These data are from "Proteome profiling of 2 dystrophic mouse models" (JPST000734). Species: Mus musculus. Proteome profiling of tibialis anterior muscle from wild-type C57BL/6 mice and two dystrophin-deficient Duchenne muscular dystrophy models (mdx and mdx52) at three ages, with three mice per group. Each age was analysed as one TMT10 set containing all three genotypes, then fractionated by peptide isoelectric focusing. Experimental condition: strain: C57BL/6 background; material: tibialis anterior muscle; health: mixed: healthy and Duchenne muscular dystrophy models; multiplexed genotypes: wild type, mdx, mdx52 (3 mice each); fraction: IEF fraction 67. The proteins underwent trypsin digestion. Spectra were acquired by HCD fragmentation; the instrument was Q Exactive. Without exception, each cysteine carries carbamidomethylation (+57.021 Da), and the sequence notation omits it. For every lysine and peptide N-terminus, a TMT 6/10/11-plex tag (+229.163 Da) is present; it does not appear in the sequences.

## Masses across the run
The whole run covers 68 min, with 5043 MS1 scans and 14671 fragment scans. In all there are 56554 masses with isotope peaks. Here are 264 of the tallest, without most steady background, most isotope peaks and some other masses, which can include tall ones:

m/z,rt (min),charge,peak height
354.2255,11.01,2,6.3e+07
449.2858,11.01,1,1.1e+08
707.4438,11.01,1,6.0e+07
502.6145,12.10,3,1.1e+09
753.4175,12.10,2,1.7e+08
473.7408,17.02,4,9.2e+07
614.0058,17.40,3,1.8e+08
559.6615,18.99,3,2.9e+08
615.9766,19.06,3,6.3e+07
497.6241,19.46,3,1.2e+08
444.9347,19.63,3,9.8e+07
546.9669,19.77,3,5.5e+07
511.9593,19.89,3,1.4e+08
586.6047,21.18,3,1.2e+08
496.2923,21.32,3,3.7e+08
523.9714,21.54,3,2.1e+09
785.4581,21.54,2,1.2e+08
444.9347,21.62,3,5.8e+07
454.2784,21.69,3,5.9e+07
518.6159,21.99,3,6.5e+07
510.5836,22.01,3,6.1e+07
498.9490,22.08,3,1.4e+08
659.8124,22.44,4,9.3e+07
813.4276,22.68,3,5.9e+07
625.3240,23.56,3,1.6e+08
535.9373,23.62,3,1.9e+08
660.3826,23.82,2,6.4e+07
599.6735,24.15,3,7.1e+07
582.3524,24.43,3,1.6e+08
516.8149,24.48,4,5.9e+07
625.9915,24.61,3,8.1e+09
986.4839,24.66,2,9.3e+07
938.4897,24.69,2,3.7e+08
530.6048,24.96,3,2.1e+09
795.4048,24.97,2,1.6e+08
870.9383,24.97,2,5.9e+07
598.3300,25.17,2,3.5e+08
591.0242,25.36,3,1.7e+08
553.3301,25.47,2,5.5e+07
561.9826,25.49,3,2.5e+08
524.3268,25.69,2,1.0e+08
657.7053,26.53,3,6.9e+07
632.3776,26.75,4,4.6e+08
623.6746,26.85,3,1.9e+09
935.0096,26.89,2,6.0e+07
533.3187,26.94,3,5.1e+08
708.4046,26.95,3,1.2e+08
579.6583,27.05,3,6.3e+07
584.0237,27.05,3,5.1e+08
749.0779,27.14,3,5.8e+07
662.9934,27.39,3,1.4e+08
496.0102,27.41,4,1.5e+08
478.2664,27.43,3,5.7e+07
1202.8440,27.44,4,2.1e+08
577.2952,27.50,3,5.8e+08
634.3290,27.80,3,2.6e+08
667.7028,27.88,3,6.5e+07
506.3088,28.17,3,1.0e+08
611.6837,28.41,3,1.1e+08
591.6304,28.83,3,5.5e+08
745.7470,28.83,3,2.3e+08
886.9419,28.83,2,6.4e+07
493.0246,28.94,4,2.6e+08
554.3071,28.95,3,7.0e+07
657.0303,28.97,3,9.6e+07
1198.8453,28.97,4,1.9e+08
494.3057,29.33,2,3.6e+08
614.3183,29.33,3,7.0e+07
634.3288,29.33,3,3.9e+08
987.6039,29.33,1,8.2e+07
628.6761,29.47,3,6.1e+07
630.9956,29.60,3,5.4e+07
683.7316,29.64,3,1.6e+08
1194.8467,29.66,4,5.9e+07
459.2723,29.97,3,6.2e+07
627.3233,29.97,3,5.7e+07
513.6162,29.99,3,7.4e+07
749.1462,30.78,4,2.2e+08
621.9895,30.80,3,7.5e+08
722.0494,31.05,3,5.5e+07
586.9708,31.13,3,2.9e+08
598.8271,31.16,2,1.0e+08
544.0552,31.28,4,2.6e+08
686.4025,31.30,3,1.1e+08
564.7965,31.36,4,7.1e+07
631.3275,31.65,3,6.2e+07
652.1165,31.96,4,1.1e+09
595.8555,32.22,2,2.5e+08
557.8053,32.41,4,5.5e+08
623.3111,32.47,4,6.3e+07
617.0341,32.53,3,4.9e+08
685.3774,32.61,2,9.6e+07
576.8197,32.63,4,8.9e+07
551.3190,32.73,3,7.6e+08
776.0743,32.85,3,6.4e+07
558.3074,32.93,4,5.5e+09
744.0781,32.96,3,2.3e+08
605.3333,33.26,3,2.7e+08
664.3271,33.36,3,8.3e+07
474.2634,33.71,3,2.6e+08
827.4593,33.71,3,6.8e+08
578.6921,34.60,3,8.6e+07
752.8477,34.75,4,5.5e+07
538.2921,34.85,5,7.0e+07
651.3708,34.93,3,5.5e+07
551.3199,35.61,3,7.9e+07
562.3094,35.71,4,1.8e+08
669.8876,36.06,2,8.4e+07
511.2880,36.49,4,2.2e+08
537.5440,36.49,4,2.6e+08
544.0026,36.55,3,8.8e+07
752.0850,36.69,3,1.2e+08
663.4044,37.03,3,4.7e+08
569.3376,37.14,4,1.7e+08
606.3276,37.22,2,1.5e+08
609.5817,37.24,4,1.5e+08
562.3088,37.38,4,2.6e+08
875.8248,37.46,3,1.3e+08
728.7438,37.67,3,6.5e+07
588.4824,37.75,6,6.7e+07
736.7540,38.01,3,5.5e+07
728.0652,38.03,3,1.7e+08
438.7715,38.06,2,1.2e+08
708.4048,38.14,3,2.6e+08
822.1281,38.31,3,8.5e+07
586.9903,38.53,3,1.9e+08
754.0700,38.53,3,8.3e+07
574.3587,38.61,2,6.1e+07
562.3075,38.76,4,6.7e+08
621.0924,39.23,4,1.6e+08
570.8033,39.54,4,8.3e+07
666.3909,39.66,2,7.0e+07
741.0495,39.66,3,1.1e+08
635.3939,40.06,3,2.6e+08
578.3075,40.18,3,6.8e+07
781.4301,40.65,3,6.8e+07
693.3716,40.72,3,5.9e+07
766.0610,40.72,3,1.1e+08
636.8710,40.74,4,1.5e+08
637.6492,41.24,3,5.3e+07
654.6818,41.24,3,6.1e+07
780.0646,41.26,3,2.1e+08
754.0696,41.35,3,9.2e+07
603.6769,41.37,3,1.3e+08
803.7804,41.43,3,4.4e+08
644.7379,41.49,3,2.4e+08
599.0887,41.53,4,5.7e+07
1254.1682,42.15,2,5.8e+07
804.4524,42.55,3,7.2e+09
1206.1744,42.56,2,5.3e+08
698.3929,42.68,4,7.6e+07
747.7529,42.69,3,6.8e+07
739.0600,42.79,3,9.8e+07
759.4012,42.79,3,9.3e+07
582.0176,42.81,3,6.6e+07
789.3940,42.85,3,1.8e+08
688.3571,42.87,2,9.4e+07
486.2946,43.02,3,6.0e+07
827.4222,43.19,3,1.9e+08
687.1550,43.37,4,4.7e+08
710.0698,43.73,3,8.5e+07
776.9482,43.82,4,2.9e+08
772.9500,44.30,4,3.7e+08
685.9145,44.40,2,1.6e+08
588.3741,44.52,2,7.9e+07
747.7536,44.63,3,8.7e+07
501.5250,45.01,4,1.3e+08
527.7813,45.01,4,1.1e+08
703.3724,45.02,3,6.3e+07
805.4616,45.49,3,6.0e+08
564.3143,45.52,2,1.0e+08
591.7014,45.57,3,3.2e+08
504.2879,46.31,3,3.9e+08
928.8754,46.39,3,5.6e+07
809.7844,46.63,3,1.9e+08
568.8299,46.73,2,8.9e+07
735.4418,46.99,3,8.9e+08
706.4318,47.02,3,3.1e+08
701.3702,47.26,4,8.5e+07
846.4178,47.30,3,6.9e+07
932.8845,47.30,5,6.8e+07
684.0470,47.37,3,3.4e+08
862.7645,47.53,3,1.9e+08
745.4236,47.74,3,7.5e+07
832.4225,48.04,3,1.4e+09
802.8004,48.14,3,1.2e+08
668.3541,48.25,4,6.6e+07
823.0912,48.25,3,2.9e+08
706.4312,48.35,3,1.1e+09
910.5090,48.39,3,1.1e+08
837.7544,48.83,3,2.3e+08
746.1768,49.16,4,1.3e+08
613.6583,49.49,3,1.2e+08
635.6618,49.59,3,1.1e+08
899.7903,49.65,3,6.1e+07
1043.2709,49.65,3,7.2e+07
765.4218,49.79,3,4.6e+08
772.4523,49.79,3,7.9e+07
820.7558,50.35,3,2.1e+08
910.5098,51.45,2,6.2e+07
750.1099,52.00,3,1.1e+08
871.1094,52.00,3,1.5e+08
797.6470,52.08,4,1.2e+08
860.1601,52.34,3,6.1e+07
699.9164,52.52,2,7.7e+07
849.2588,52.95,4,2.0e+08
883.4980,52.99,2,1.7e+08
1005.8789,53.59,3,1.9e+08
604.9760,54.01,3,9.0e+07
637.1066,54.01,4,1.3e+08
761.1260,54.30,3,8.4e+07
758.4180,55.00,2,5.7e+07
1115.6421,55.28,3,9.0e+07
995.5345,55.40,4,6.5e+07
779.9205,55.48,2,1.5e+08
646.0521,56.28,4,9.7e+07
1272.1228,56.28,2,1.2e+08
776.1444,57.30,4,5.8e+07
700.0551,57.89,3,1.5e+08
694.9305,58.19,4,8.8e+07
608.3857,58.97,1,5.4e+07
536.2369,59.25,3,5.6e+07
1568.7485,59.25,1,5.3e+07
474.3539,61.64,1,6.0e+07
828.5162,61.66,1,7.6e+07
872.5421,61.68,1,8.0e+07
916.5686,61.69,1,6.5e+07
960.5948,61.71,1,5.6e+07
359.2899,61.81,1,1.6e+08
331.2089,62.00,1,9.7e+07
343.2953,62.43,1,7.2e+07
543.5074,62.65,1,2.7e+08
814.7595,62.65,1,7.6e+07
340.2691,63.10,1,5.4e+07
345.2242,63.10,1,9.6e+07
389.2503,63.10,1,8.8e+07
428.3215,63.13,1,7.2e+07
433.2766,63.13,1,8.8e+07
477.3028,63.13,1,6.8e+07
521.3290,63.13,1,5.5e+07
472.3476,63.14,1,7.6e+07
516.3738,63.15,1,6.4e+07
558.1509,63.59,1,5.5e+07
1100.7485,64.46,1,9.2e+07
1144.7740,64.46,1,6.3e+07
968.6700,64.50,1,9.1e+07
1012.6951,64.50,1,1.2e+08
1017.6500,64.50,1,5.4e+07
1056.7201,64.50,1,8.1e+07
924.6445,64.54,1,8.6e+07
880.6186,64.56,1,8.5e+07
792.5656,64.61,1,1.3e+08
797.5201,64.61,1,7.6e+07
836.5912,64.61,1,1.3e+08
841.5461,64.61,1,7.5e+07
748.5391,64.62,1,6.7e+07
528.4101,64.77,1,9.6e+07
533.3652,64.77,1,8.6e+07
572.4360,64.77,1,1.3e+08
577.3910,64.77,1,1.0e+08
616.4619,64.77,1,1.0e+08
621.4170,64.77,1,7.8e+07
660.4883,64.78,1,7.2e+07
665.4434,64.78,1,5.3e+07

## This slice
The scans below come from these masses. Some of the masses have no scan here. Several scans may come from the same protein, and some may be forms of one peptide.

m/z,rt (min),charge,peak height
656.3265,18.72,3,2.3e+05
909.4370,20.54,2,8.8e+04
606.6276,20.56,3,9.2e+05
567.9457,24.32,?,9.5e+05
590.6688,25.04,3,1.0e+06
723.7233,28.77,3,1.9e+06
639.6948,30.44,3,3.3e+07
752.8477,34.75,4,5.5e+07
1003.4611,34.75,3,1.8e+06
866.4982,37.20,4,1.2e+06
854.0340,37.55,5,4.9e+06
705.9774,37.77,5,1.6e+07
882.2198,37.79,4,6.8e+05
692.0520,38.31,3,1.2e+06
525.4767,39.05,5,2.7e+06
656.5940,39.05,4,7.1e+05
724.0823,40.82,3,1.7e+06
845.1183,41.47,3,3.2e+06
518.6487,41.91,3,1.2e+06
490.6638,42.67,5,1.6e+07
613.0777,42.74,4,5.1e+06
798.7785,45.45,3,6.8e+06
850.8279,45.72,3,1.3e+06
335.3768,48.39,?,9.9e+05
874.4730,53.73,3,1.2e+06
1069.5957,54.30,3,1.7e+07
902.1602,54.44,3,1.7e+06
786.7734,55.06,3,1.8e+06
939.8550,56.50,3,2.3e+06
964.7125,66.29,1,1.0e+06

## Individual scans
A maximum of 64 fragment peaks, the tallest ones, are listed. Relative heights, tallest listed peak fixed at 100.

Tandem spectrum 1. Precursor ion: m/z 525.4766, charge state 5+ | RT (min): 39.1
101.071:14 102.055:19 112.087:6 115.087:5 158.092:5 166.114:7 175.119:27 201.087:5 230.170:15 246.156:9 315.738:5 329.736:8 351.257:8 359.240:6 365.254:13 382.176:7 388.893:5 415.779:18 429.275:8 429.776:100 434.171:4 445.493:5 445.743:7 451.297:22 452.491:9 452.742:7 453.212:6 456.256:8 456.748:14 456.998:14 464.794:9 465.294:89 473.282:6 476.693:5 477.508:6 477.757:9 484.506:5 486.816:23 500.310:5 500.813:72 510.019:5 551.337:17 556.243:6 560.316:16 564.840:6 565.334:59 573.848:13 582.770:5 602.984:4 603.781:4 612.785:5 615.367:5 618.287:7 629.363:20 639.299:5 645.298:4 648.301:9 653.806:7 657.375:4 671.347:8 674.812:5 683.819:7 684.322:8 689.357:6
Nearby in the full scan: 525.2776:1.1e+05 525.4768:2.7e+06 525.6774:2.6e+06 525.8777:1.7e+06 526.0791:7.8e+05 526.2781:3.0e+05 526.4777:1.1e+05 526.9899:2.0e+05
Plausible peptides:
1. AKAEAAEQAALAANQESNIAR plus a calcium ion in place of two protons (+37.947 Da), site not determined | good
Source protein: Junctophilin-2 (Jph2, Q9ET78)
Labelled peaks:
m/z 429.776: b4²⁺
m/z 465.294: b5²⁺
m/z 500.813: b6²⁺
m/z 565.334: b7²⁺
m/z 175.119: y1
m/z 629.363: b8²⁺
m/z 102.055: immonium E
m/z 560.316: y5
m/z 230.170: tag ion
m/z 101.071: immonium Q
m/z 365.254: b3²⁺
m/z 246.156: y2
m/z 648.301: y12²⁺
m/z 456.256: y4-NH3
m/z 329.736: b2²⁺
m/z 684.322: y13²⁺ iso1
m/z 683.819: y13²⁺
m/z 112.087: immonium R-NH3
m/z 473.282: y4
m/z 359.240: y3
m/z 556.243: y10²⁺
m/z 158.092: y1-NH3
m/z 639.299: y12-H2O²⁺
m/z 612.785: y11²⁺
m/z 674.812: y13-H2O²⁺
m/z 201.087: internal AE
m/z 476.693: y8-NH3²⁺
m/z 603.781: y11-H2O²⁺

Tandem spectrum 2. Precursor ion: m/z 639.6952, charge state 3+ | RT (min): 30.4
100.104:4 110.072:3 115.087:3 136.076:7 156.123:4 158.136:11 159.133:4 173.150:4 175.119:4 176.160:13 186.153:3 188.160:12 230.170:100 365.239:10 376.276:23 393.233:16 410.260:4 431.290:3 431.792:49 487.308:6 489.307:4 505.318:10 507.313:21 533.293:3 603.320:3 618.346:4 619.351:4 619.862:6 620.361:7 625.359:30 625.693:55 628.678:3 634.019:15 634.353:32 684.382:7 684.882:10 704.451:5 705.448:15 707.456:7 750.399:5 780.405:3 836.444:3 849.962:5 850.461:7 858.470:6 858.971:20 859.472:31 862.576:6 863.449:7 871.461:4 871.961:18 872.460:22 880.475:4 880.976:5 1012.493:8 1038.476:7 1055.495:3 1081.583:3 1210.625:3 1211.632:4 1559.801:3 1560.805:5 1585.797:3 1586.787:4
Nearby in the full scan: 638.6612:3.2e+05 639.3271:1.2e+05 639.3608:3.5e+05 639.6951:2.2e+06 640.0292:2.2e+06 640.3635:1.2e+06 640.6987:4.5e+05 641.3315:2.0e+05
Plausible peptides:
1. YR[+0.9840]ENFDKEK | good
Source protein: Nebulin (Neb, A0A571BF58)
Labelled peaks:
m/z 230.170: tag ion
m/z 431.792: y3²⁺
m/z 634.353: parent-NH3³⁺ iso1
m/z 376.276: y1
m/z 393.233: b1
m/z 634.019: parent-NH3³⁺
m/z 505.318: y2
m/z 365.239: a1
m/z 684.882: y7²⁺ iso1
m/z 684.382: y7²⁺
m/z 136.076: immonium Y
m/z 620.361: internal FDK
m/z 1038.476: b6-NH3
m/z 487.308: y2-H2O
m/z 862.576: y3
m/z 619.862: y6²⁺
m/z 489.307: y4²⁺
m/z 1055.495: b6
m/z 533.293: b2-NH3

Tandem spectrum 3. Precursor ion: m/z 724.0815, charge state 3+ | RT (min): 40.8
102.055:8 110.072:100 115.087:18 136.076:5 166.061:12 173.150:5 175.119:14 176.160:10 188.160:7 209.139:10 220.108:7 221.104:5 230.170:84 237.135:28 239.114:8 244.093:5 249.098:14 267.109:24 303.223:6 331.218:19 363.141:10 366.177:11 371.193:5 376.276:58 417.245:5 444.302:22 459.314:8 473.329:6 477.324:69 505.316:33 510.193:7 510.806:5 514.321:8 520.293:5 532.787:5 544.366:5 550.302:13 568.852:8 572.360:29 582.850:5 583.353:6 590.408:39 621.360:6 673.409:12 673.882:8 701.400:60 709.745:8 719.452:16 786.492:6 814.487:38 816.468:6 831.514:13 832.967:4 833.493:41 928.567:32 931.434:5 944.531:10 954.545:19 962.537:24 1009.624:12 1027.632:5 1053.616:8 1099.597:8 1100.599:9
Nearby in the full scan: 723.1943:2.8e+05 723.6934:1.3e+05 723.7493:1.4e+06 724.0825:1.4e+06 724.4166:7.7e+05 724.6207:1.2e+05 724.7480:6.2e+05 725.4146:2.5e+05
Plausible peptides:
1. TLQELRVHENEITK isolated at M+2 | good
Source protein: Decorin (Dcn, P28654)
Labelled peaks:
m/z 110.072: immonium H
m/z 230.170: tag ion
m/z 477.324: y2
m/z 701.400: b4
m/z 376.276: y1
m/z 833.493: y5
m/z 590.408: y3
m/z 814.487: b5
m/z 572.360: b3
m/z 237.135: internal VH
m/z 962.537: y6
m/z 267.109: internal HE
m/z 444.302: b2
m/z 331.218: b1
m/z 719.452: y4
m/z 249.098: internal HE-H2O
m/z 550.302: y7²⁺
m/z 673.409: a4
m/z 366.177: internal VHE
m/z 209.139: internal VH-CO
m/z 944.531: y6-H2O
m/z 1100.599: y7 iso1
m/z 1099.597: y7
m/z 102.055: immonium E
m/z 239.114: internal HE-CO
m/z 459.314: y2-H2O
m/z 510.193: internal HENE
m/z 303.223: a1
m/z 786.492: a5
m/z 816.468: y5-NH3
m/z 417.245: y5²⁺
m/z 544.366: a3
m/z 244.093: internal EN
m/z 371.193: internal LQE

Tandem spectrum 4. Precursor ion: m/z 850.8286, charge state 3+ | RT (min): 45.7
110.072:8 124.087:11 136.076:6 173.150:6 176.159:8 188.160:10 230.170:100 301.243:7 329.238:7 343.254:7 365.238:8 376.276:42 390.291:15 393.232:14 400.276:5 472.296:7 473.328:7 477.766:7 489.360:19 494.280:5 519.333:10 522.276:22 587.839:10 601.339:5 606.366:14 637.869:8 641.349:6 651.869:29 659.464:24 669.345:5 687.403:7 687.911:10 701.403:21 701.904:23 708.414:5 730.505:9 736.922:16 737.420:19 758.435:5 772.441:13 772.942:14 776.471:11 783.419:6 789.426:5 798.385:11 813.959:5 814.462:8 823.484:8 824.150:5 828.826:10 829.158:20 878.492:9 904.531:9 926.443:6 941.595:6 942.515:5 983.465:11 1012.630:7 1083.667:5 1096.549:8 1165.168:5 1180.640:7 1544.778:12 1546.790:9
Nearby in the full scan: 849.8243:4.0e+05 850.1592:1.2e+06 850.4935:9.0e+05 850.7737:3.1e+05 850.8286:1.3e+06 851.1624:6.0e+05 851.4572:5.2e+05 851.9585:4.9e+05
Plausible peptides:
1. LEESKEQVAAM[+15.9949]QAGLLK isolated at M+2 | firm
Source protein: E3 ubiquitin-protein ligase HECTD3 (Hectd3, Q3U487)
Labelled peaks:
m/z 230.170: tag ion
m/z 376.276: y1
m/z 651.869: b7²⁺
m/z 659.464: y4
m/z 701.904: b8²⁺ iso1
m/z 701.403: b8²⁺
m/z 829.158: parent-CH4SO³⁺ iso1
m/z 737.420: b9²⁺ iso1
m/z 489.360: y2
m/z 736.922: b9²⁺
m/z 772.942: b10²⁺ iso1
m/z 772.441: b10²⁺
m/z 828.826: parent-CH4SO³⁺
m/z 587.839: b6²⁺
m/z 730.505: y5
m/z 472.296: b2
m/z 343.254: b1
m/z 1012.630: y8-CH4SO
m/z 941.595: y7-CH4SO
m/z 601.339: b3
m/z 1083.667: y9-CH4SO

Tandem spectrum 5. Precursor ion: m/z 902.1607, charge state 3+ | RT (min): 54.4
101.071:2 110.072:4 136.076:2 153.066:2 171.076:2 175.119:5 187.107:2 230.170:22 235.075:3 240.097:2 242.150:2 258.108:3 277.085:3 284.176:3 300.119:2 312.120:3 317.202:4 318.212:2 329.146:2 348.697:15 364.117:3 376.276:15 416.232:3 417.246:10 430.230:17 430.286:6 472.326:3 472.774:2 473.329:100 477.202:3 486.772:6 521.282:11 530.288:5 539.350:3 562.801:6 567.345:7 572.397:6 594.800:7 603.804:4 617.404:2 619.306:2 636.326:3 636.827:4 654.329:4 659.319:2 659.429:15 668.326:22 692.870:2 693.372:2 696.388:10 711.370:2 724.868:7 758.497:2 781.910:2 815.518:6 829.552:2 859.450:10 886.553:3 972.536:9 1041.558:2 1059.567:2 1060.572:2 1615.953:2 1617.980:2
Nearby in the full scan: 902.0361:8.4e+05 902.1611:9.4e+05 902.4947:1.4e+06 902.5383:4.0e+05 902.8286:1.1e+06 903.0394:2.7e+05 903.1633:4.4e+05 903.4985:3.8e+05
Plausible peptides:
1. SLHEYLSM[+15.9949]ELLQEAGVSVPK | firm
Source protein: Succinate--CoA ligase [ADP-forming] subunit beta, mitochondrial (Sucla2, Q9Z2I9)
Labelled peaks:
m/z 473.329: y2
m/z 230.170: tag ion
m/z 668.326: b9²⁺
m/z 430.230: b5²⁺
m/z 348.697: b4²⁺
m/z 376.276: y1
m/z 659.429: y4
m/z 521.282: b7-H2O²⁺
m/z 696.388: b4
m/z 859.450: b5
m/z 972.536: b6
m/z 594.800: b8-H2O²⁺
m/z 567.345: b3
m/z 724.868: b10²⁺
m/z 430.286: b2
m/z 486.772: b6²⁺
m/z 815.518: y6
m/z 572.397: y3
m/z 530.288: b7²⁺
m/z 110.072: immonium H
m/z 317.202: b1
m/z 603.804: b8²⁺
m/z 284.176: b3²⁺
m/z 235.075: internal SM[+15.9949]
m/z 258.108: internal QE
m/z 364.117: internal SM[+15.9949]E
m/z 539.350: a3
m/z 886.553: y7
m/z 277.085: internal M[+15.9949]E
m/z 477.202: internal LSM[+15.9949]E
m/z 659.319: b9-H2O²⁺
m/z 240.097: internal QE-H2O
m/z 242.150: internal LQ
m/z 1060.572: b7 iso1
m/z 1059.567: b7
m/z 136.076: immonium Y
m/z 101.071: immonium Q
m/z 1041.558: b7-H2O
m/z 758.497: y5
m/z 329.146: internal QEA
m/z 187.107: internal VS

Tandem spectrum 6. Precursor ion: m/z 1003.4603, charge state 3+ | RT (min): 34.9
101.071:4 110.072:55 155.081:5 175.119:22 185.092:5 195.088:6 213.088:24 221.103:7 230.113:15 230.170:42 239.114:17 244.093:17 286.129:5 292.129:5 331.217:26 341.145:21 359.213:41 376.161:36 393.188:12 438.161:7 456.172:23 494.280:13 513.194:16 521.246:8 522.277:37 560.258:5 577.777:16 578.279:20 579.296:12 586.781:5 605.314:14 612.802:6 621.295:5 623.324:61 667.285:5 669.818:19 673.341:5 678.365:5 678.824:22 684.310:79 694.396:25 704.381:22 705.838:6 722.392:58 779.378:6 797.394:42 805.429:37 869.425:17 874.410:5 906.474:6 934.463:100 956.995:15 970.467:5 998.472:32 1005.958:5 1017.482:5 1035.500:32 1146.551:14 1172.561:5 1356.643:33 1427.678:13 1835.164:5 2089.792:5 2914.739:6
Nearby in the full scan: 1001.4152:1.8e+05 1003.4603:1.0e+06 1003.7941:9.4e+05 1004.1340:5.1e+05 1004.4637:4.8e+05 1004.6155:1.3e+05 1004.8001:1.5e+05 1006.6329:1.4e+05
Plausible peptides:
1. EYTVM[+15.9949]EPDQDGAAPSHTHIYQW[+31.9898]R | good
Source protein: Nidogen-1 (Nid1, P10493)
Labelled peaks:
m/z 684.310: y4
m/z 623.324: b3
m/z 722.392: b4
m/z 110.072: immonium H
m/z 230.170: tag ion
m/z 797.394: y5
m/z 359.213: b1
m/z 522.277: b2
m/z 805.429: b5-CH4SO
m/z 376.161: y2-NH3
m/z 1356.643: y10
m/z 998.472: b6
m/z 1035.500: y7
m/z 331.217: a1
m/z 694.396: a4
m/z 213.088: internal PD
m/z 456.172: internal PDQD
m/z 175.119: y1
m/z 704.381: b4-H2O
m/z 678.824: y10²⁺
m/z 341.145: internal PDQ
m/z 578.279: y8-H2O²⁺ iso1
m/z 669.818: y10-H2O²⁺
m/z 244.093: internal DQ
m/z 869.425: b5
m/z 239.114: internal HT
m/z 513.194: internal PDQDG
m/z 577.777: y8-H2O²⁺
m/z 1146.551: b8-CH4SO
m/z 605.314: b3-H2O
m/z 494.280: a2
m/z 1427.678: y11
m/z 393.188: y2
m/z 521.246: y3
m/z 221.103: internal HT-H2O
m/z 1172.561: y8
m/z 1017.482: y7-H2O
m/z 560.258: internal PSHTH
m/z 673.341: internal PSHTHI
m/z 292.129: internal YQ
m/z 185.092: internal PS
m/z 1005.958: y17²⁺
m/z 667.285: y4-NH3
m/z 586.781: y8²⁺
m/z 621.295: y9-H2O²⁺
m/z 101.071: immonium Q

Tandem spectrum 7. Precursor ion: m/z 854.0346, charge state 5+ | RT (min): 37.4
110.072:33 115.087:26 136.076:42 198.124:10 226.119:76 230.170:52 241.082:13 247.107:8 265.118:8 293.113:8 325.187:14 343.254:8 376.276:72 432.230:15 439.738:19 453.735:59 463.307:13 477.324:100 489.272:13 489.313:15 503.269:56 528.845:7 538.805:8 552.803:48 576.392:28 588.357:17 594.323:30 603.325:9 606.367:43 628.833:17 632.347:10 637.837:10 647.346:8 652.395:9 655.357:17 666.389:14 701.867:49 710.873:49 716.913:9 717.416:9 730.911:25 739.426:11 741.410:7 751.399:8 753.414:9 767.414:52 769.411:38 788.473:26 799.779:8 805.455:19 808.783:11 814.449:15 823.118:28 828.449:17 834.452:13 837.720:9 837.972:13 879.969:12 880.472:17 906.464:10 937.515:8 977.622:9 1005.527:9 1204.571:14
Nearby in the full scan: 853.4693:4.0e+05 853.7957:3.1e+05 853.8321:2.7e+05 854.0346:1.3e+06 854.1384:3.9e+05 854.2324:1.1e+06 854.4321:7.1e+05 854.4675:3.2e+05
Plausible peptides:
1. SDVTHHVVTSQLPQVPSGAGSRPVGEQEEEEYETK isolated at M+1 | good
Source protein: E3 ubiquitin-protein ligase HECTD1 (Hectd1, Q69ZR2)
Labelled peaks:
m/z 477.324: y2
m/z 226.119: internal PQ
m/z 376.276: y1
m/z 453.735: b6²⁺
m/z 503.269: b7²⁺
m/z 230.170: tag ion
m/z 767.414: b12²⁺
m/z 701.867: b11-H2O²⁺
m/z 710.873: b11²⁺
m/z 552.803: b8²⁺
m/z 606.367: y3
m/z 136.076: immonium Y
m/z 769.411: b5
m/z 110.072: immonium H
m/z 594.323: b9-H2O²⁺
m/z 880.472: b14²⁺ iso1
m/z 588.357: y3-H2O
m/z 432.230: b2
m/z 325.187: internal PQV
m/z 1204.571: y20²⁺
m/z 879.969: b14²⁺
m/z 632.347: b4
m/z 637.837: b10-H2O²⁺
m/z 906.464: b6
m/z 198.124: internal PQ-CO
m/z 603.325: b9²⁺
m/z 1005.527: b7
m/z 751.399: b5-H2O
m/z 265.118: internal EY-CO
m/z 293.113: internal EY
m/z 741.410: a5

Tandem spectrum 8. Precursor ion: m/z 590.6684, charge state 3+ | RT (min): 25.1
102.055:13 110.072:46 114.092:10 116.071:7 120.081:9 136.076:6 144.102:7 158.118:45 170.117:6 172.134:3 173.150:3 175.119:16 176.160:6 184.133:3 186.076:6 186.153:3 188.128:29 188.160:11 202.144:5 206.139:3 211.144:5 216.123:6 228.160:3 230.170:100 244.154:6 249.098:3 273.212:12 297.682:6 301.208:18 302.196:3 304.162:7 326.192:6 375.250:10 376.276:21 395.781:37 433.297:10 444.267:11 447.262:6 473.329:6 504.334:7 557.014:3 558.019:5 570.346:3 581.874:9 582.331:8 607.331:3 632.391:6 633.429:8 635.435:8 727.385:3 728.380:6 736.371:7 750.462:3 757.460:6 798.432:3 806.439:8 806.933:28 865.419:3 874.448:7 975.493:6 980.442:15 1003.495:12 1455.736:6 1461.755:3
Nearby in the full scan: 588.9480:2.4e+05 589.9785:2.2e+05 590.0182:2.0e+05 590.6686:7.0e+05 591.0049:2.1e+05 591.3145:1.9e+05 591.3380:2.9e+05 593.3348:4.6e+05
Plausible peptides:
1. AE[+14.0157]YEEDKGK | good
Source protein: Nebulin (Neb, A0A571BF58)
Labelled peaks:
m/z 230.170: tag ion
m/z 395.781: y3²⁺
m/z 376.276: y1
m/z 301.208: b1
m/z 980.442: b6
m/z 102.055: immonium E
m/z 273.212: a1
m/z 444.267: b2
m/z 433.297: y2
m/z 736.371: b4
m/z 136.076: immonium Y
m/z 607.331: b3
m/z 865.419: b5

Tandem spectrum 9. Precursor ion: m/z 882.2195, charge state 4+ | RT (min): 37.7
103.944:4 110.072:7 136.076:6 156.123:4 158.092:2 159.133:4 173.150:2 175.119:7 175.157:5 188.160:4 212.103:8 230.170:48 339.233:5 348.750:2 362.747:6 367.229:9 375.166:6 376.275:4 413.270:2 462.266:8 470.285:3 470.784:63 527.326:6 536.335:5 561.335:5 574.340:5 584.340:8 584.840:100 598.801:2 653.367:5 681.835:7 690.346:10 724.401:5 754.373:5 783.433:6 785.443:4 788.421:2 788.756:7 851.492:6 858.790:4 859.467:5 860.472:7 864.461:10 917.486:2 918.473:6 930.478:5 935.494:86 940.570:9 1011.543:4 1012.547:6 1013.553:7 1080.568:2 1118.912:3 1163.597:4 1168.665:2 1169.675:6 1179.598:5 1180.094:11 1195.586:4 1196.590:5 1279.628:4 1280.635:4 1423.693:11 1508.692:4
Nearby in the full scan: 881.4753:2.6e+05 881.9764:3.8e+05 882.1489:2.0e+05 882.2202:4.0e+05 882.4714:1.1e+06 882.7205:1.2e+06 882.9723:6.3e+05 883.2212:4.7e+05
Plausible peptides:
1. HKTDLN[+0.9840]HENLKGGDDLDPNYVLSSR | firm
Source protein: Creatine kinase M-type (Ckm, P07310)
Labelled peaks:
m/z 584.840: b6²⁺
m/z 935.494: y8
m/z 470.784: b4²⁺
m/z 230.170: tag ion
m/z 1180.094: y19²⁺ iso1
m/z 864.461: b17³⁺
m/z 367.229: b1
m/z 940.570: b4
m/z 462.266: y4
m/z 212.103: internal PN
m/z 175.119: y1
m/z 110.072: immonium H
m/z 375.166: internal PNY
m/z 918.473: y8-NH3
m/z 136.076: immonium Y
m/z 362.747: b2²⁺
m/z 527.326: b5²⁺
m/z 653.367: b7²⁺
m/z 561.335: y5
m/z 574.340: internal KTD
m/z 724.401: y6
m/z 339.233: a1
m/z 1179.598: y19²⁺
m/z 1163.597: y10
m/z 788.421: b15³⁺
m/z 917.486: y8-H2O
m/z 158.092: y1-NH3
m/z 1168.665: b6
m/z 413.270: b3²⁺

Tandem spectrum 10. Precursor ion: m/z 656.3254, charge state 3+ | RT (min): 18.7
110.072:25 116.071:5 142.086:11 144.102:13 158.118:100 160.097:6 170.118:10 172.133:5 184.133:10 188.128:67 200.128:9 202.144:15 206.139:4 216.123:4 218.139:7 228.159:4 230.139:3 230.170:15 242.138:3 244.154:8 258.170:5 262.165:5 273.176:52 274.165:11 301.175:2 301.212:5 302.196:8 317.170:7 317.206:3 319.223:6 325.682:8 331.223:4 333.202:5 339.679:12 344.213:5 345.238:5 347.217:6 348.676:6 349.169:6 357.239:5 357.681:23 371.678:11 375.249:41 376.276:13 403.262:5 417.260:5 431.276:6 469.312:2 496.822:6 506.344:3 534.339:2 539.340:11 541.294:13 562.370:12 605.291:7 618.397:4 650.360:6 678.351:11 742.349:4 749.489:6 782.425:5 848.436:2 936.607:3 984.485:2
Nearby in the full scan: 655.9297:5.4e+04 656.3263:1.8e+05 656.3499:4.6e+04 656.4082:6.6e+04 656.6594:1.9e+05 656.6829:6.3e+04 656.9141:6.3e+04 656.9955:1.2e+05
Plausible peptides:
1. NM[+15.9949]NHIQSDNEYK | good
Source protein: Nebulin (Neb, A0A571BF58)
Labelled peaks:
m/z 110.072: immonium H
m/z 230.170: tag ion
m/z 541.294: b3-CH4SO
m/z 376.276: y1
m/z 678.351: b4-CH4SO
m/z 539.340: y2
m/z 371.678: b4²⁺
m/z 605.291: b3
m/z 782.425: y4
m/z 344.213: b1
m/z 742.349: b4
m/z 984.485: y6

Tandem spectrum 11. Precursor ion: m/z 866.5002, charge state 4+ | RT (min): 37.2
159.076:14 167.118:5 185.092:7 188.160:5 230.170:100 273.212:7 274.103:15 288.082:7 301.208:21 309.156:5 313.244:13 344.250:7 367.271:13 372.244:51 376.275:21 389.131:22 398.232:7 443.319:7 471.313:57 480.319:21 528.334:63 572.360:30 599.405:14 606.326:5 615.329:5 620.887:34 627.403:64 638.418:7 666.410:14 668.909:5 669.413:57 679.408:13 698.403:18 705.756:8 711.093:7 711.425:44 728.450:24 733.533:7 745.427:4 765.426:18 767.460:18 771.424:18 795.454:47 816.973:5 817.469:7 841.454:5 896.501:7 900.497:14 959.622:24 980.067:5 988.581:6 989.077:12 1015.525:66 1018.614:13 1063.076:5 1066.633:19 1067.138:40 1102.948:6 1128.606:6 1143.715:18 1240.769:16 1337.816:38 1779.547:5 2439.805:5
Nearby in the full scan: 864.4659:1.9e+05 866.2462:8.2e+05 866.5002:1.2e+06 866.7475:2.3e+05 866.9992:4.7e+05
Plausible peptides:
1. AAVGVTGN[+0.9840]DITTPPNKEPPPSPEKK isolated at M+1 | good
Source protein: Microtubule-associated protein 4 (Map4, P27546)
Labelled peaks:
m/z 230.170: tag ion
m/z 1015.525: b9
m/z 627.403: b5
m/z 528.334: b4
m/z 669.413: y8²⁺
m/z 471.313: b3
m/z 372.244: b2
m/z 795.454: internal PPNKE
m/z 711.425: y13³⁺
m/z 1067.138: y13²⁺ iso1
m/z 1337.816: y8
m/z 620.887: y7²⁺
m/z 572.360: y6²⁺
m/z 728.450: b6
m/z 959.622: y4
m/z 389.131: internal TGN[+0.9840]D
m/z 301.208: b1
m/z 376.275: y1
m/z 480.319: y4²⁺
m/z 1066.633: y13²⁺
m/z 698.403: internal PNKE
m/z 767.460: b7-H2O
m/z 1143.715: y6
m/z 1240.769: y7
m/z 274.103: internal TGN[+0.9840]
m/z 599.405: a5
m/z 666.410: internal PPNK
m/z 159.076: internal TG
m/z 900.497: b8
m/z 367.271: y2²⁺
m/z 288.082: internal GN[+0.9840]D
m/z 273.212: a1
m/z 443.319: a3
m/z 344.250: a2
m/z 185.092: internal PS
m/z 733.533: y2
m/z 1128.606: b10
m/z 1063.076: b17²⁺
m/z 309.156: internal PPN

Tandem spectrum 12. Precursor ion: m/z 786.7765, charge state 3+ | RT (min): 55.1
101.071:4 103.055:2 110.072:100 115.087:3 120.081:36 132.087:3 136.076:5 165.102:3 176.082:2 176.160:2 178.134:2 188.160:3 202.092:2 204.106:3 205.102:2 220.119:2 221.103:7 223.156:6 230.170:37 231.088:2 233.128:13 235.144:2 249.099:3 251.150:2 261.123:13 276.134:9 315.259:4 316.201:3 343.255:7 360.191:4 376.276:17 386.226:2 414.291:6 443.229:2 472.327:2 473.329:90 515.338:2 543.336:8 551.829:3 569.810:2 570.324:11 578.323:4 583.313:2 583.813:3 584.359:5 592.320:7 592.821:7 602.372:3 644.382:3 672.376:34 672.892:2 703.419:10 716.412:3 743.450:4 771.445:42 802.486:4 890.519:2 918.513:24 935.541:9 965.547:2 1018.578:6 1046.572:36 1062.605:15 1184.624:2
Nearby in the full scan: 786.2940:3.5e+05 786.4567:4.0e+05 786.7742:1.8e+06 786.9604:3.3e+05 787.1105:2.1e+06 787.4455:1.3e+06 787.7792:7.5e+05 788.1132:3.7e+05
Plausible peptides:
1. LAEEVFQHIPYVTEPK | firm
Source protein: Isoleucine--tRNA ligase, mitochondrial (Iars2, Q8BIJ6)
Labelled peaks:
m/z 110.072: immonium H
m/z 473.329: y2
m/z 771.445: b5
m/z 230.170: tag ion
m/z 1046.572: b7
m/z 120.081: immonium F
m/z 672.376: b4
m/z 918.513: b6
m/z 376.276: y1
m/z 1062.605: y7
m/z 233.128: internal PY-CO
m/z 261.123: internal PY
m/z 703.419: y4
m/z 276.134: internal FQ
m/z 543.336: b3
m/z 592.821: b8²⁺ iso1
m/z 343.255: b1
m/z 592.320: b8²⁺
m/z 1018.578: a7
m/z 223.156: internal HI-CO
m/z 414.291: b2
m/z 136.076: immonium Y
m/z 584.359: y3-H2O
m/z 743.450: a5
m/z 802.486: y5
m/z 101.071: immonium Q
m/z 315.259: a1
m/z 360.191: internal PYV
m/z 602.372: y3
m/z 644.382: a4
m/z 890.519: a6
m/z 515.338: a3
m/z 251.150: internal HI
m/z 965.547: y6
m/z 583.313: b8-H2O²⁺

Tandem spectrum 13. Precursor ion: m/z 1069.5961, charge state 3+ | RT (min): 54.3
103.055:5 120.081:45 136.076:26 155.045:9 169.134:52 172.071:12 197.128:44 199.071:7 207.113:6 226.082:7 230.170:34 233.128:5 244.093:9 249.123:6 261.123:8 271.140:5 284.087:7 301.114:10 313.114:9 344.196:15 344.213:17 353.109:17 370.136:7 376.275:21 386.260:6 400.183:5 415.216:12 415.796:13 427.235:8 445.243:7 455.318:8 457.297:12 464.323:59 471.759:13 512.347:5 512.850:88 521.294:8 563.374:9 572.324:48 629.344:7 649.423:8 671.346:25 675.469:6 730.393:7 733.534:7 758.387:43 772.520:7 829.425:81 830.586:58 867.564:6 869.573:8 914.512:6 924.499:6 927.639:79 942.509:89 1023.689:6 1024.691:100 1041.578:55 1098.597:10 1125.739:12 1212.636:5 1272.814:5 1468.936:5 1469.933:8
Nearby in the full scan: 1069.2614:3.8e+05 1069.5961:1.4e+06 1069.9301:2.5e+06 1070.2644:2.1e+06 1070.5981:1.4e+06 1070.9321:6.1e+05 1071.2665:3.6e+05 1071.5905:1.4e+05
Plausible peptides:
1. NIDGEALVGNESFYPVFTPPPKK | firm
Source protein: AMP deaminase 1 (Ampd1, Q3V1D3)
Labelled peaks:
m/z 1024.691: y5
m/z 942.509: b7
m/z 512.850: y5²⁺
m/z 829.425: b6
m/z 927.639: y4
m/z 464.323: y4²⁺
m/z 830.586: y3
m/z 1041.578: b8
m/z 169.134: internal PV-CO
m/z 572.324: b3
m/z 120.081: immonium F
m/z 197.128: internal PV
m/z 758.387: b5
m/z 230.170: tag ion
m/z 136.076: immonium Y
m/z 376.275: y1
m/z 344.213: b1
m/z 344.196: internal PVF
m/z 415.796: y3²⁺
m/z 172.071: internal GN
m/z 457.297: b2
m/z 1125.739: y6
m/z 1098.597: b9
m/z 301.114: internal GNE
m/z 563.374: y6²⁺
m/z 244.093: internal NE
m/z 455.318: internal PK
m/z 649.423: internal PPPK
m/z 261.123: internal YP
m/z 1469.933: y9 iso1
m/z 733.534: y2
m/z 445.243: internal PVFT
m/z 730.393: a5
m/z 629.344: b4
m/z 226.082: internal NE-H2O
m/z 924.499: b7-H2O
m/z 249.123: internal FT
m/z 914.512: a7
m/z 1468.936: y9
m/z 233.128: internal YP-CO
m/z 400.183: internal VGNE
m/z 1212.636: b10
m/z 1272.814: y7
m/z 271.140: internal VGN

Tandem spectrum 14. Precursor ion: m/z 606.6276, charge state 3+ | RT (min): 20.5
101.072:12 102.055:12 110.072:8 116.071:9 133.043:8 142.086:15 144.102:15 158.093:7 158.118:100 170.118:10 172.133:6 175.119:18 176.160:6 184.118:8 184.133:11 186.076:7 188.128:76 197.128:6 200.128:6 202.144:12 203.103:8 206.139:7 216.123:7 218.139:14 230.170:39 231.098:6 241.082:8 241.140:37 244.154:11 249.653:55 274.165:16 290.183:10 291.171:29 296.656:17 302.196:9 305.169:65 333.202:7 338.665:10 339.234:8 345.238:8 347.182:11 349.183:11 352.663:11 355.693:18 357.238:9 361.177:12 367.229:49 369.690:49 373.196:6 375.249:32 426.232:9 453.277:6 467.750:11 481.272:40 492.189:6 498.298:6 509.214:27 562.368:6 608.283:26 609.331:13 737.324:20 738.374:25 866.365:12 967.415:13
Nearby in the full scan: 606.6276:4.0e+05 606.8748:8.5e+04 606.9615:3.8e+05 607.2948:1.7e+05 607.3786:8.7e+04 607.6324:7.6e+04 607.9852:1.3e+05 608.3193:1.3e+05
Plausible peptides:
1. HNQELTEEVCSSR | firm
Source protein: CDK5 regulatory subunit-associated protein 2 (Cdk5rap2, Q8K389)
Labelled peaks:
m/z 305.169: b3²⁺
m/z 369.690: b4²⁺
m/z 367.229: b1
m/z 481.272: b2
m/z 230.170: tag ion
m/z 241.140: b2²⁺
m/z 509.214: y4
m/z 608.283: y5
m/z 738.374: b4
m/z 737.324: y6
m/z 175.119: y1
m/z 296.656: b3-NH3²⁺
m/z 967.415: y8
m/z 609.331: b3
m/z 101.072: immonium Q
m/z 361.177: b4-NH3²⁺
m/z 102.055: immonium E
m/z 866.365: y7
m/z 467.750: b6-H2O²⁺
m/z 349.183: y3
m/z 426.232: b5²⁺
m/z 184.118: b1²⁺
m/z 339.234: a1
m/z 133.043: immonium C(cam)
m/z 203.103: internal TE-CO
m/z 110.072: immonium H
m/z 158.093: y1-NH3
m/z 231.098: internal TE
m/z 453.277: a2
m/z 492.189: y4-NH3

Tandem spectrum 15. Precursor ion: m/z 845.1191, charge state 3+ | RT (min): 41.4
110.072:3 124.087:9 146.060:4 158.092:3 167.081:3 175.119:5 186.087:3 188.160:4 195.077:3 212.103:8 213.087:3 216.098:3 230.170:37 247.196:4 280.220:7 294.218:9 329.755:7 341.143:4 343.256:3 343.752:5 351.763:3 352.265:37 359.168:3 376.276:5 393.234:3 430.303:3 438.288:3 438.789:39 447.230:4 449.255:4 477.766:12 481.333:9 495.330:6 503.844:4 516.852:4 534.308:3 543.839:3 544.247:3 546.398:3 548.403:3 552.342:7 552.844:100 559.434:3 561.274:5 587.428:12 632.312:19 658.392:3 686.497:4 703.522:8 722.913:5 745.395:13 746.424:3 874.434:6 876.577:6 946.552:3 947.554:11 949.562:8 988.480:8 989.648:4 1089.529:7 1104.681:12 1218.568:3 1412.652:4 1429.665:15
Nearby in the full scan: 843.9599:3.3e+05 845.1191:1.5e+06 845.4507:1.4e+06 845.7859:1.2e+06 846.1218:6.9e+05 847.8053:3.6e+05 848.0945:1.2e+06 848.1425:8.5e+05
Plausible peptides:
1. KVW[+3.9949]LDPNETNEIANANSR | good
Source protein: Large ribosomal subunit protein eL19 (Rpl19, P84099)
Labelled peaks:
m/z 552.844: b5²⁺
m/z 438.789: b3²⁺
m/z 230.170: tag ion
m/z 632.312: y6
m/z 1429.665: y13
m/z 745.395: y7
m/z 1104.681: b5
m/z 587.428: b1
m/z 294.218: b1²⁺
m/z 988.480: y9
m/z 212.103: internal PN
m/z 1089.529: y10
m/z 495.330: b4²⁺
m/z 876.577: b3
m/z 874.434: y8
m/z 343.752: b2²⁺
m/z 561.274: y5
m/z 175.119: y1
m/z 722.913: b8²⁺
m/z 686.497: b2
m/z 447.230: y4
m/z 341.143: internal PNE
m/z 989.648: b4
m/z 158.092: y1-NH3
m/z 658.392: b7²⁺
m/z 1218.568: y11
m/z 544.247: y5-NH3
m/z 543.839: b5-H2O²⁺
m/z 216.098: internal TN
m/z 559.434: a1
m/z 359.168: y3-NH3
m/z 186.087: internal AN
m/z 213.087: internal DP

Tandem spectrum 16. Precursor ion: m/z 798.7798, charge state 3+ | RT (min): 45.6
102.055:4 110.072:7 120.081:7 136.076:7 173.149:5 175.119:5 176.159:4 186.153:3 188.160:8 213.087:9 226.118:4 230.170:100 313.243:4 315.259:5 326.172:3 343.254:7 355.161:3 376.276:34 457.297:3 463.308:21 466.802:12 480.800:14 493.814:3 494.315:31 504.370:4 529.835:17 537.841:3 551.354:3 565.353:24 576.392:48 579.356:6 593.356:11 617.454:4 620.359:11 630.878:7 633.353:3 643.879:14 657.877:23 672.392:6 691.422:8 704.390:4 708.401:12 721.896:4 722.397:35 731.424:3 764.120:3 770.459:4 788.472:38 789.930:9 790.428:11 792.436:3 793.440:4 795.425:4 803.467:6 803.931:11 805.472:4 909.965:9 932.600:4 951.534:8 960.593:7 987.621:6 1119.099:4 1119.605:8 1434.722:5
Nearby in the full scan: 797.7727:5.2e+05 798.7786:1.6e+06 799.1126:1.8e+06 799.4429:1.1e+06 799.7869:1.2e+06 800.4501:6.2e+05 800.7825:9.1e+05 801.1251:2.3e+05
Plausible peptides:
1. LN[-17.0265]YKPQEEYPDLSK | tentative
2. LNYKPQ[-17.0265]EEYPDLSK | speculative
Source protein: Creatine kinase M-type (Ckm, P07310), if the peptide is right
Labelled peaks (top candidate):
m/z 230.170: tag ion
m/z 576.392: y3
m/z 788.472: y5
m/z 722.397: b8²⁺
m/z 376.276: y1
m/z 657.877: b7²⁺
m/z 463.308: y2
m/z 480.800: b4²⁺
m/z 593.356: b6²⁺
m/z 803.931: b9²⁺
m/z 213.087: internal PD
m/z 909.965: b11²⁺
m/z 951.534: y6
m/z 691.422: y4
m/z 960.593: b4
m/z 136.076: immonium Y
m/z 343.254: b1
m/z 315.259: a1
m/z 1434.722: y10
m/z 226.118: internal PQ
m/z 102.055: immonium E
m/z 932.600: a4
m/z 770.459: y5-H2O
m/z 355.161: internal PQE
m/z 326.172: internal PDL

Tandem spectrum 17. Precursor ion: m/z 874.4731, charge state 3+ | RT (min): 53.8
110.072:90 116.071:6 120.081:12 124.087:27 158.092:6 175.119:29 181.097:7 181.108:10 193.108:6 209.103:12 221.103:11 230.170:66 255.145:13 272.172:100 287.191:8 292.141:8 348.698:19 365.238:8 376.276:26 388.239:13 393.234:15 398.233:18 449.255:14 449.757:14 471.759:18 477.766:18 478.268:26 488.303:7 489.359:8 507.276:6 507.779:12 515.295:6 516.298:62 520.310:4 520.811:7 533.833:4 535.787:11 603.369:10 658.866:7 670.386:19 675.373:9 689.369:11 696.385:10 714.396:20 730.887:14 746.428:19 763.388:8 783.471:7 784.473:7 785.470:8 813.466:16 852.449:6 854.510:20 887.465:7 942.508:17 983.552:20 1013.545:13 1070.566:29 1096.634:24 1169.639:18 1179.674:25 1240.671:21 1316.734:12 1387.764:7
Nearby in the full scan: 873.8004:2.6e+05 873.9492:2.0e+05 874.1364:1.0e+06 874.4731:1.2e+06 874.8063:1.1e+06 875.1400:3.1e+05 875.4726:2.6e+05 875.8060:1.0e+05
Plausible peptides:
1. GTQPTVEAGVAHM[+15.9949]IEALGVLEPR isolated at M+1 | firm
Source protein: DENN domain-containing protein 4B (Dennd4b, Q3U1Y4)
Labelled peaks:
m/z 272.172: y2
m/z 110.072: immonium H
m/z 230.170: tag ion
m/z 516.298: b3
m/z 1070.566: b9
m/z 175.119: y1
m/z 1179.674: y11-CH4SO
m/z 1096.634: y10
m/z 1240.671: b11
m/z 854.510: y8
m/z 714.396: b5
m/z 983.552: y9
m/z 670.386: y6
m/z 1169.639: b10
m/z 942.508: b7
m/z 813.466: b6
m/z 255.145: y2-NH3
m/z 388.239: b2
m/z 1013.545: b8
m/z 209.103: internal AH
m/z 1316.734: y12-CH4SO
m/z 689.369: b12²⁺
m/z 696.385: b5-H2O
m/z 181.108: internal AH-CO
m/z 287.191: b1
m/z 785.470: a6
m/z 488.303: a3
m/z 784.473: y7 iso1
m/z 1387.764: y13-CH4SO
m/z 783.471: y7
m/z 158.092: y1-NH3

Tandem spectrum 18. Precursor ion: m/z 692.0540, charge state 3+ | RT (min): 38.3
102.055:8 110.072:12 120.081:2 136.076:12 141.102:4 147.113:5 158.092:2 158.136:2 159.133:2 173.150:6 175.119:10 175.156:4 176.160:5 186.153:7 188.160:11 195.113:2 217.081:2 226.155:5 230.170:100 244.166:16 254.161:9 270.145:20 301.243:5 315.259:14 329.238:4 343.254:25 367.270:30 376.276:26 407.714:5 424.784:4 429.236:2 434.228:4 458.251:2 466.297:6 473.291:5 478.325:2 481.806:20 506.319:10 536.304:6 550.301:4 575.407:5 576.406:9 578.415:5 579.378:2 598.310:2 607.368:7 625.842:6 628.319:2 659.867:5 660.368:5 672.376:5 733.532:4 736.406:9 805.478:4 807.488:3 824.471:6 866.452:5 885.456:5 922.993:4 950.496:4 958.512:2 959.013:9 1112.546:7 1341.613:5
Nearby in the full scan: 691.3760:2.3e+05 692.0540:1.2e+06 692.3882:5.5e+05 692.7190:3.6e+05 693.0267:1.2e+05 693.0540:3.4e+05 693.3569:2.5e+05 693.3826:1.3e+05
Plausible peptides:
1. LYTEAW[+3.9949]DNDKK | good
Source protein: Nebulin (Neb, A0A571BF58)
Labelled peaks:
m/z 230.170: tag ion
m/z 367.270: y2²⁺
m/z 376.276: y1
m/z 343.254: b1
m/z 481.806: y4²⁺
m/z 315.259: a1
m/z 136.076: immonium Y
m/z 506.319: b2
m/z 736.406: b4
m/z 102.055: immonium E
m/z 607.368: b3
m/z 1112.546: b7
m/z 625.842: y6-NH3²⁺
m/z 1341.613: b9
m/z 473.291: y4-NH3²⁺
m/z 866.452: y10²⁺
m/z 733.532: y2
m/z 424.784: y3²⁺
m/z 478.325: a2

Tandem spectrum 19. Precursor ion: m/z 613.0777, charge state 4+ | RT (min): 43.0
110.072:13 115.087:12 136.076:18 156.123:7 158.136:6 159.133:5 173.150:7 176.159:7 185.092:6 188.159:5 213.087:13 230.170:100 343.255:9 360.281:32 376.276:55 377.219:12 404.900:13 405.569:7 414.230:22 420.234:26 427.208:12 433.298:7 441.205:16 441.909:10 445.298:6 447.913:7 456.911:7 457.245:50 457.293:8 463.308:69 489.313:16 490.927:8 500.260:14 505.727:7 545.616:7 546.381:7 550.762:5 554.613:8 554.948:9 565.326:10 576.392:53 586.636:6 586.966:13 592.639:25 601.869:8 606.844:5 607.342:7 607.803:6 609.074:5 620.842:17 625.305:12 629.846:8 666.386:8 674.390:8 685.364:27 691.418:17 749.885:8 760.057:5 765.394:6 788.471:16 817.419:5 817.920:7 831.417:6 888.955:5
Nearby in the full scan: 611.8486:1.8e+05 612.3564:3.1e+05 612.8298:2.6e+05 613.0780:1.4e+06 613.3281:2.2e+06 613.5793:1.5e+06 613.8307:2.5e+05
Plausible peptides:
1. LNYKPQEEYPDLSK with a calcium ion in place of two protons (+37.947 Da); the site is not settled | good
Source protein: Creatine kinase M-type (Ckm, P07310)
Labelled peaks:
m/z 230.170: tag ion
m/z 463.308: y2
m/z 376.276: y1
m/z 576.392: y3
m/z 685.364: b7²⁺
m/z 136.076: immonium Y
m/z 691.418: y4
m/z 489.313: b4²⁺
m/z 788.471: y5
m/z 343.255: b1
m/z 601.869: b6²⁺
m/z 674.390: y4-NH3
m/z 457.293: b2
m/z 749.885: b8²⁺
m/z 831.417: b9²⁺
m/z 445.298: y2-H2O

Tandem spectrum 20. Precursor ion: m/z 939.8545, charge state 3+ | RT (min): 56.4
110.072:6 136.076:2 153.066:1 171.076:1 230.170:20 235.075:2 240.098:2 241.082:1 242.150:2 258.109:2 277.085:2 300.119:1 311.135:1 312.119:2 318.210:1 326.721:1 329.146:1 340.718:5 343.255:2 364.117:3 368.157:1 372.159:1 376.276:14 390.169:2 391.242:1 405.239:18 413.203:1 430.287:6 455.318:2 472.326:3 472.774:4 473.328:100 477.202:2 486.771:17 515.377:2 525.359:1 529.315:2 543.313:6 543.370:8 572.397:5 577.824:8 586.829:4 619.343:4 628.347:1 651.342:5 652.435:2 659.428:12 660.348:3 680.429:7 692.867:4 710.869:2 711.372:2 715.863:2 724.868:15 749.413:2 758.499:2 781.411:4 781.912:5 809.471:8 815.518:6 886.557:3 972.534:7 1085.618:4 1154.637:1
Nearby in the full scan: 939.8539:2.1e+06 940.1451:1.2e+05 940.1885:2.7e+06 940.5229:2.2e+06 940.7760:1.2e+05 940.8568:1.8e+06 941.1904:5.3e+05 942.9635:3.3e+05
Against scan 5, this peptide measures about 113.08 Da heavier. The peaks in common include that scan's y1, y2, y3, y4, y5, y6 and y7. Moved by the same mass, divided by the ion's charge: scan 5's b1 to 430.287 (b2 here), b2 to 543.370 (b3 here), b3 to 680.429 (b4 here), b3²⁺ to 340.718 (b4²⁺ here), b4 to 809.471 (b5 here).
Plausible peptides:
1. LSLHEYLSM[+15.9949]ELLQEAGVSVPK | firm
Source protein: Succinate--CoA ligase [ADP-forming] subunit beta, mitochondrial (Sucla2, Q9Z2I9)
Labelled peaks:
m/z 473.328: y2
m/z 230.170: tag ion
m/z 405.239: b5²⁺
m/z 486.771: b6²⁺
m/z 724.868: b10²⁺
m/z 376.276: y1
m/z 659.428: y4
m/z 577.824: b8-H2O²⁺
m/z 543.370: b3
m/z 809.471: b5
m/z 972.534: b6
m/z 680.429: b4
m/z 543.313: b7²⁺
m/z 430.287: b2
m/z 815.518: y6
m/z 110.072: immonium H
m/z 340.718: b4²⁺
m/z 781.912: b11²⁺ iso1
m/z 651.342: b9-H2O²⁺
m/z 572.397: y3
m/z 1085.618: b7
m/z 781.411: b11²⁺
m/z 586.829: b8²⁺
m/z 660.348: b9²⁺
m/z 364.117: internal SM[+15.9949]E
m/z 886.557: y7
m/z 235.075: internal SM[+15.9949]
m/z 477.202: internal LSM[+15.9949]E
m/z 652.435: a4
m/z 258.109: internal QE
m/z 240.098: internal QE-H2O
m/z 277.085: internal M[+15.9949]E
m/z 136.076: immonium Y
m/z 343.255: b1
m/z 455.318: y2-H2O
m/z 515.377: a3
m/z 242.150: internal LQ
m/z 390.169: internal M[+15.9949]EL
m/z 715.863: b10-H2O²⁺
m/z 758.499: y5
m/z 329.146: internal QEA
m/z 1154.637: b8-H2O
m/z 525.359: b3-H2O
m/z 311.135: internal QEA-H2O
m/z 372.159: internal M[+15.9949]EL-H2O

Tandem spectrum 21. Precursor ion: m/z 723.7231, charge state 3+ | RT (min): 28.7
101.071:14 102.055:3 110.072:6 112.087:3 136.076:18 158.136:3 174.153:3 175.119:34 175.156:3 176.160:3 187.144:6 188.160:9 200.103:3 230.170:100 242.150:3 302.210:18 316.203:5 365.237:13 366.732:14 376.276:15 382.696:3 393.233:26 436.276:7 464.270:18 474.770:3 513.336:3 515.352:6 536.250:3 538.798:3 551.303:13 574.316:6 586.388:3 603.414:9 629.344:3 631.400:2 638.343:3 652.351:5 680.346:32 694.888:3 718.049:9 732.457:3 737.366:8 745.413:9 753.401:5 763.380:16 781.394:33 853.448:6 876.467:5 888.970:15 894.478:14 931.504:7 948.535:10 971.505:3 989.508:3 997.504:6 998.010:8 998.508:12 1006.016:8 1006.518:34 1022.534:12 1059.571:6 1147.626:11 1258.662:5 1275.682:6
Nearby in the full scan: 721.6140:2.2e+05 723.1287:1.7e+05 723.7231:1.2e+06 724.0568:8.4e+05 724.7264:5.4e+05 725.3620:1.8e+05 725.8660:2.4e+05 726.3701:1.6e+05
Plausible peptides:
1. YASETLQAQSEEAKR | firm
Source protein: Pre-mRNA-splicing factor ISY1 homolog (Isy1, Q69ZQ2)
Labelled peaks:
m/z 230.170: tag ion
m/z 175.119: y1
m/z 781.394: b5
m/z 680.346: b4
m/z 393.233: b1
m/z 464.270: b2
m/z 136.076: immonium Y
m/z 302.210: y3²⁺
m/z 763.380: b5-H2O
m/z 888.970: y14²⁺
m/z 366.732: y4²⁺
m/z 894.478: b6
m/z 101.071: immonium Q
m/z 551.303: b3
m/z 365.237: a1
m/z 1022.534: b7
m/z 1147.626: y8
m/z 948.535: y6
m/z 603.414: y3
m/z 718.049: parent-NH3³⁺
m/z 745.413: y11²⁺
m/z 436.276: a2
m/z 931.504: y6-NH3
m/z 1059.571: y7-NH3
m/z 853.448: y13²⁺
m/z 574.316: y8²⁺
m/z 1275.682: y9
m/z 515.352: y2-NH3
m/z 652.351: a4
m/z 876.467: b6-H2O
m/z 753.401: a5
m/z 1258.662: y9-NH3
m/z 629.344: y9-H2O²⁺
m/z 694.888: y10²⁺
m/z 242.150: internal LQ
m/z 200.103: internal QA
m/z 538.798: y7²⁺
m/z 586.388: y3-NH3
m/z 102.055: immonium E
m/z 112.087: immonium R-NH3
m/z 732.457: y4
m/z 474.770: y6²⁺
m/z 989.508: b14-NH3²⁺
m/z 638.343: y9²⁺

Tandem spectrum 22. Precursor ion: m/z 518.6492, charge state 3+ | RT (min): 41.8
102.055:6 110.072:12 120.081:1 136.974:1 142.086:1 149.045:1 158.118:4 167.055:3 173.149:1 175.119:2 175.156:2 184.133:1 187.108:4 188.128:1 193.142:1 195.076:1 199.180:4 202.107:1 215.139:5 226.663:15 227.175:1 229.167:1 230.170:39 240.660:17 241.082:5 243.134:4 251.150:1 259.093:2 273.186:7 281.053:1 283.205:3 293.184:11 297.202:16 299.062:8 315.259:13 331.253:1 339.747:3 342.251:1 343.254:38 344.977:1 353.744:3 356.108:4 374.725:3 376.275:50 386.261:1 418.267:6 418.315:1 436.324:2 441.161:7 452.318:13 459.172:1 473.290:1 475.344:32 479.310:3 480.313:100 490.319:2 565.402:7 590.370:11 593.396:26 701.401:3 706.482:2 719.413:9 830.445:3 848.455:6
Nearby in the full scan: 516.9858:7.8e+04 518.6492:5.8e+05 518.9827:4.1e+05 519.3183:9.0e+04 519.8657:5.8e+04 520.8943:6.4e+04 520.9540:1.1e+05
Plausible peptides:
1. IHLLEEDVK | firm
Source protein: CDK5 regulatory subunit-associated protein 2 (Cdk5rap2, Q8K389)
Labelled peaks:
m/z 480.313: b2
m/z 376.275: y1
m/z 230.170: tag ion
m/z 343.254: b1
m/z 475.344: y2
m/z 593.396: b3
m/z 240.660: b2²⁺
m/z 297.202: b3²⁺
m/z 315.259: a1
m/z 452.318: a2
m/z 110.072: immonium H
m/z 590.370: y3
m/z 719.413: y4
m/z 565.402: a3
m/z 418.267: b5²⁺
m/z 848.455: y5
m/z 102.055: immonium E
m/z 215.139: internal LE-CO
m/z 241.082: internal EE-H2O
m/z 243.134: internal LE
m/z 199.180: internal LL-CO
m/z 353.744: b4²⁺
m/z 830.445: y5-H2O
m/z 701.401: y4-H2O
m/z 259.093: internal EE
m/z 706.482: b4
m/z 251.150: internal HL
m/z 227.175: internal LL

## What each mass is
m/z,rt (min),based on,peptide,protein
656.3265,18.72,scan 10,NM[+15.9949]NHIQSDNEYK,Neb
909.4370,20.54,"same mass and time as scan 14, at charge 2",HNQELTEEVCSSR,Cdk5rap2
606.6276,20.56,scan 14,HNQELTEEVCSSR,Cdk5rap2
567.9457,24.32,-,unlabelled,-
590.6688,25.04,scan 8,AE[+14.0157]YEEDKGK,Neb
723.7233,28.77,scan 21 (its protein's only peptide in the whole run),YASETLQAQSEEAKR,Isy1 (rests on one peptide)
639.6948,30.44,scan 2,YR[+0.9840]ENFDKEK,Neb
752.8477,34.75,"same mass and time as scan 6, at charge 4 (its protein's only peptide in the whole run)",EYTVM[+15.9949]EPDQDGAAPSHTHIYQW[+31.9898]R,Nid1 (rests on one peptide)
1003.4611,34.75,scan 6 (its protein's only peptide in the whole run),EYTVM[+15.9949]EPDQDGAAPSHTHIYQW[+31.9898]R,Nid1 (rests on one peptide)
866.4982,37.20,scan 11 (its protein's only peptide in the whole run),AAVGVTGN[+0.9840]DITTPPNKEPPPSPEKK isolated at M+1,Map4 (rests on one peptide)
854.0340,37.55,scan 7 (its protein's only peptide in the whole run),SDVTHHVVTSQLPQVPSGAGSRPVGEQEEEEYETK isolated at M+1,Hectd1 (rests on one peptide)
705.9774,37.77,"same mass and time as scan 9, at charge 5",HKTDLN[+0.9840]HENLKGGDDLDPNYVLSSR,Ckm
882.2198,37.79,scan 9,HKTDLN[+0.9840]HENLKGGDDLDPNYVLSSR,Ckm
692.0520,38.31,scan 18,LYTEAW[+3.9949]DNDKK,Neb
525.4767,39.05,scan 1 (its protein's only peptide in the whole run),"AKAEAAEQAALAANQESNIAR, carrying a calcium ion in place of two protons (+37.947 Da) at an undetermined site",Jph2 (rests on one peptide)
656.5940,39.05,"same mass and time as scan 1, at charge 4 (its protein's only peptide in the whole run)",AKAEAAEQAALAANQESNIAR + a calcium ion in place of two protons (+37.947 Da) (site open),Jph2 (rests on one peptide)
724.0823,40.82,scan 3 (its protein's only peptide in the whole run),TLQELRVHENEITK isolated at M+2,Dcn (rests on one peptide)
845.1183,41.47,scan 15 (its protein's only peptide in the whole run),KVW[+3.9949]LDPNETNEIANANSR,Rpl19 (rests on one peptide)
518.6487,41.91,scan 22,IHLLEEDVK,Cdk5rap2
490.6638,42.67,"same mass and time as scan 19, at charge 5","LNYKPQEEYPDLSK, carrying a calcium ion in place of two protons (+37.947 Da) at an undetermined site",Ckm
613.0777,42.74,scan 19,LNYKPQEEYPDLSK + a calcium ion in place of two protons (+37.947 Da) (site open),Ckm
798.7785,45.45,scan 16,LN[-17.0265]YKPQEEYPDLSK (only a guess),"Ckm, if the peptide is right"
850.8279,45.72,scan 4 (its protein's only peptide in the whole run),LEESKEQVAAM[+15.9949]QAGLLK isolated at M+2,Hectd3 (rests on one peptide)
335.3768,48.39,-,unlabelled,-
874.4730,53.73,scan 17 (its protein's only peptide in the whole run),GTQPTVEAGVAHM[+15.9949]IEALGVLEPR isolated at M+1,Dennd4b (rests on one peptide)
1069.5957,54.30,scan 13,NIDGEALVGNESFYPVFTPPPKK,Ampd1
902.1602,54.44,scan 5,SLHEYLSM[+15.9949]ELLQEAGVSVPK,Sucla2
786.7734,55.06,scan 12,LAEEVFQHIPYVTEPK,Iars2
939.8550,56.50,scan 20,LSLHEYLSM[+15.9949]ELLQEAGVSVPK,Sucla2
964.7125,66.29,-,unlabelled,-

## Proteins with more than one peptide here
- Scans 2, 8, 10 and 18: 4 peptides of Nebulin (Neb, A0A571BF58). These scans cover residues 702-710, 2153-2164, 3689-3699 and 6554-6562 of its 7523 residues.
- Scans 5 and 20: 2 peptides of Succinate--CoA ligase [ADP-forming] subunit beta, mitochondrial (Sucla2, Q9Z2I9). These scans cover residues 53-73 of its 463 residues.
- Scans 9 and 19: 2 peptides of Creatine kinase M-type (Ckm, P07310). These scans cover residues 12-25 and 106-130 of its 381 residues. Scan 16 may belong here too.
- Scans 14 and 22: 2 peptides of CDK5 regulatory subunit-associated protein 2 (Cdk5rap2, Q8K389). These scans cover residues 163-171 and 1525-1537 of its 1822 residues.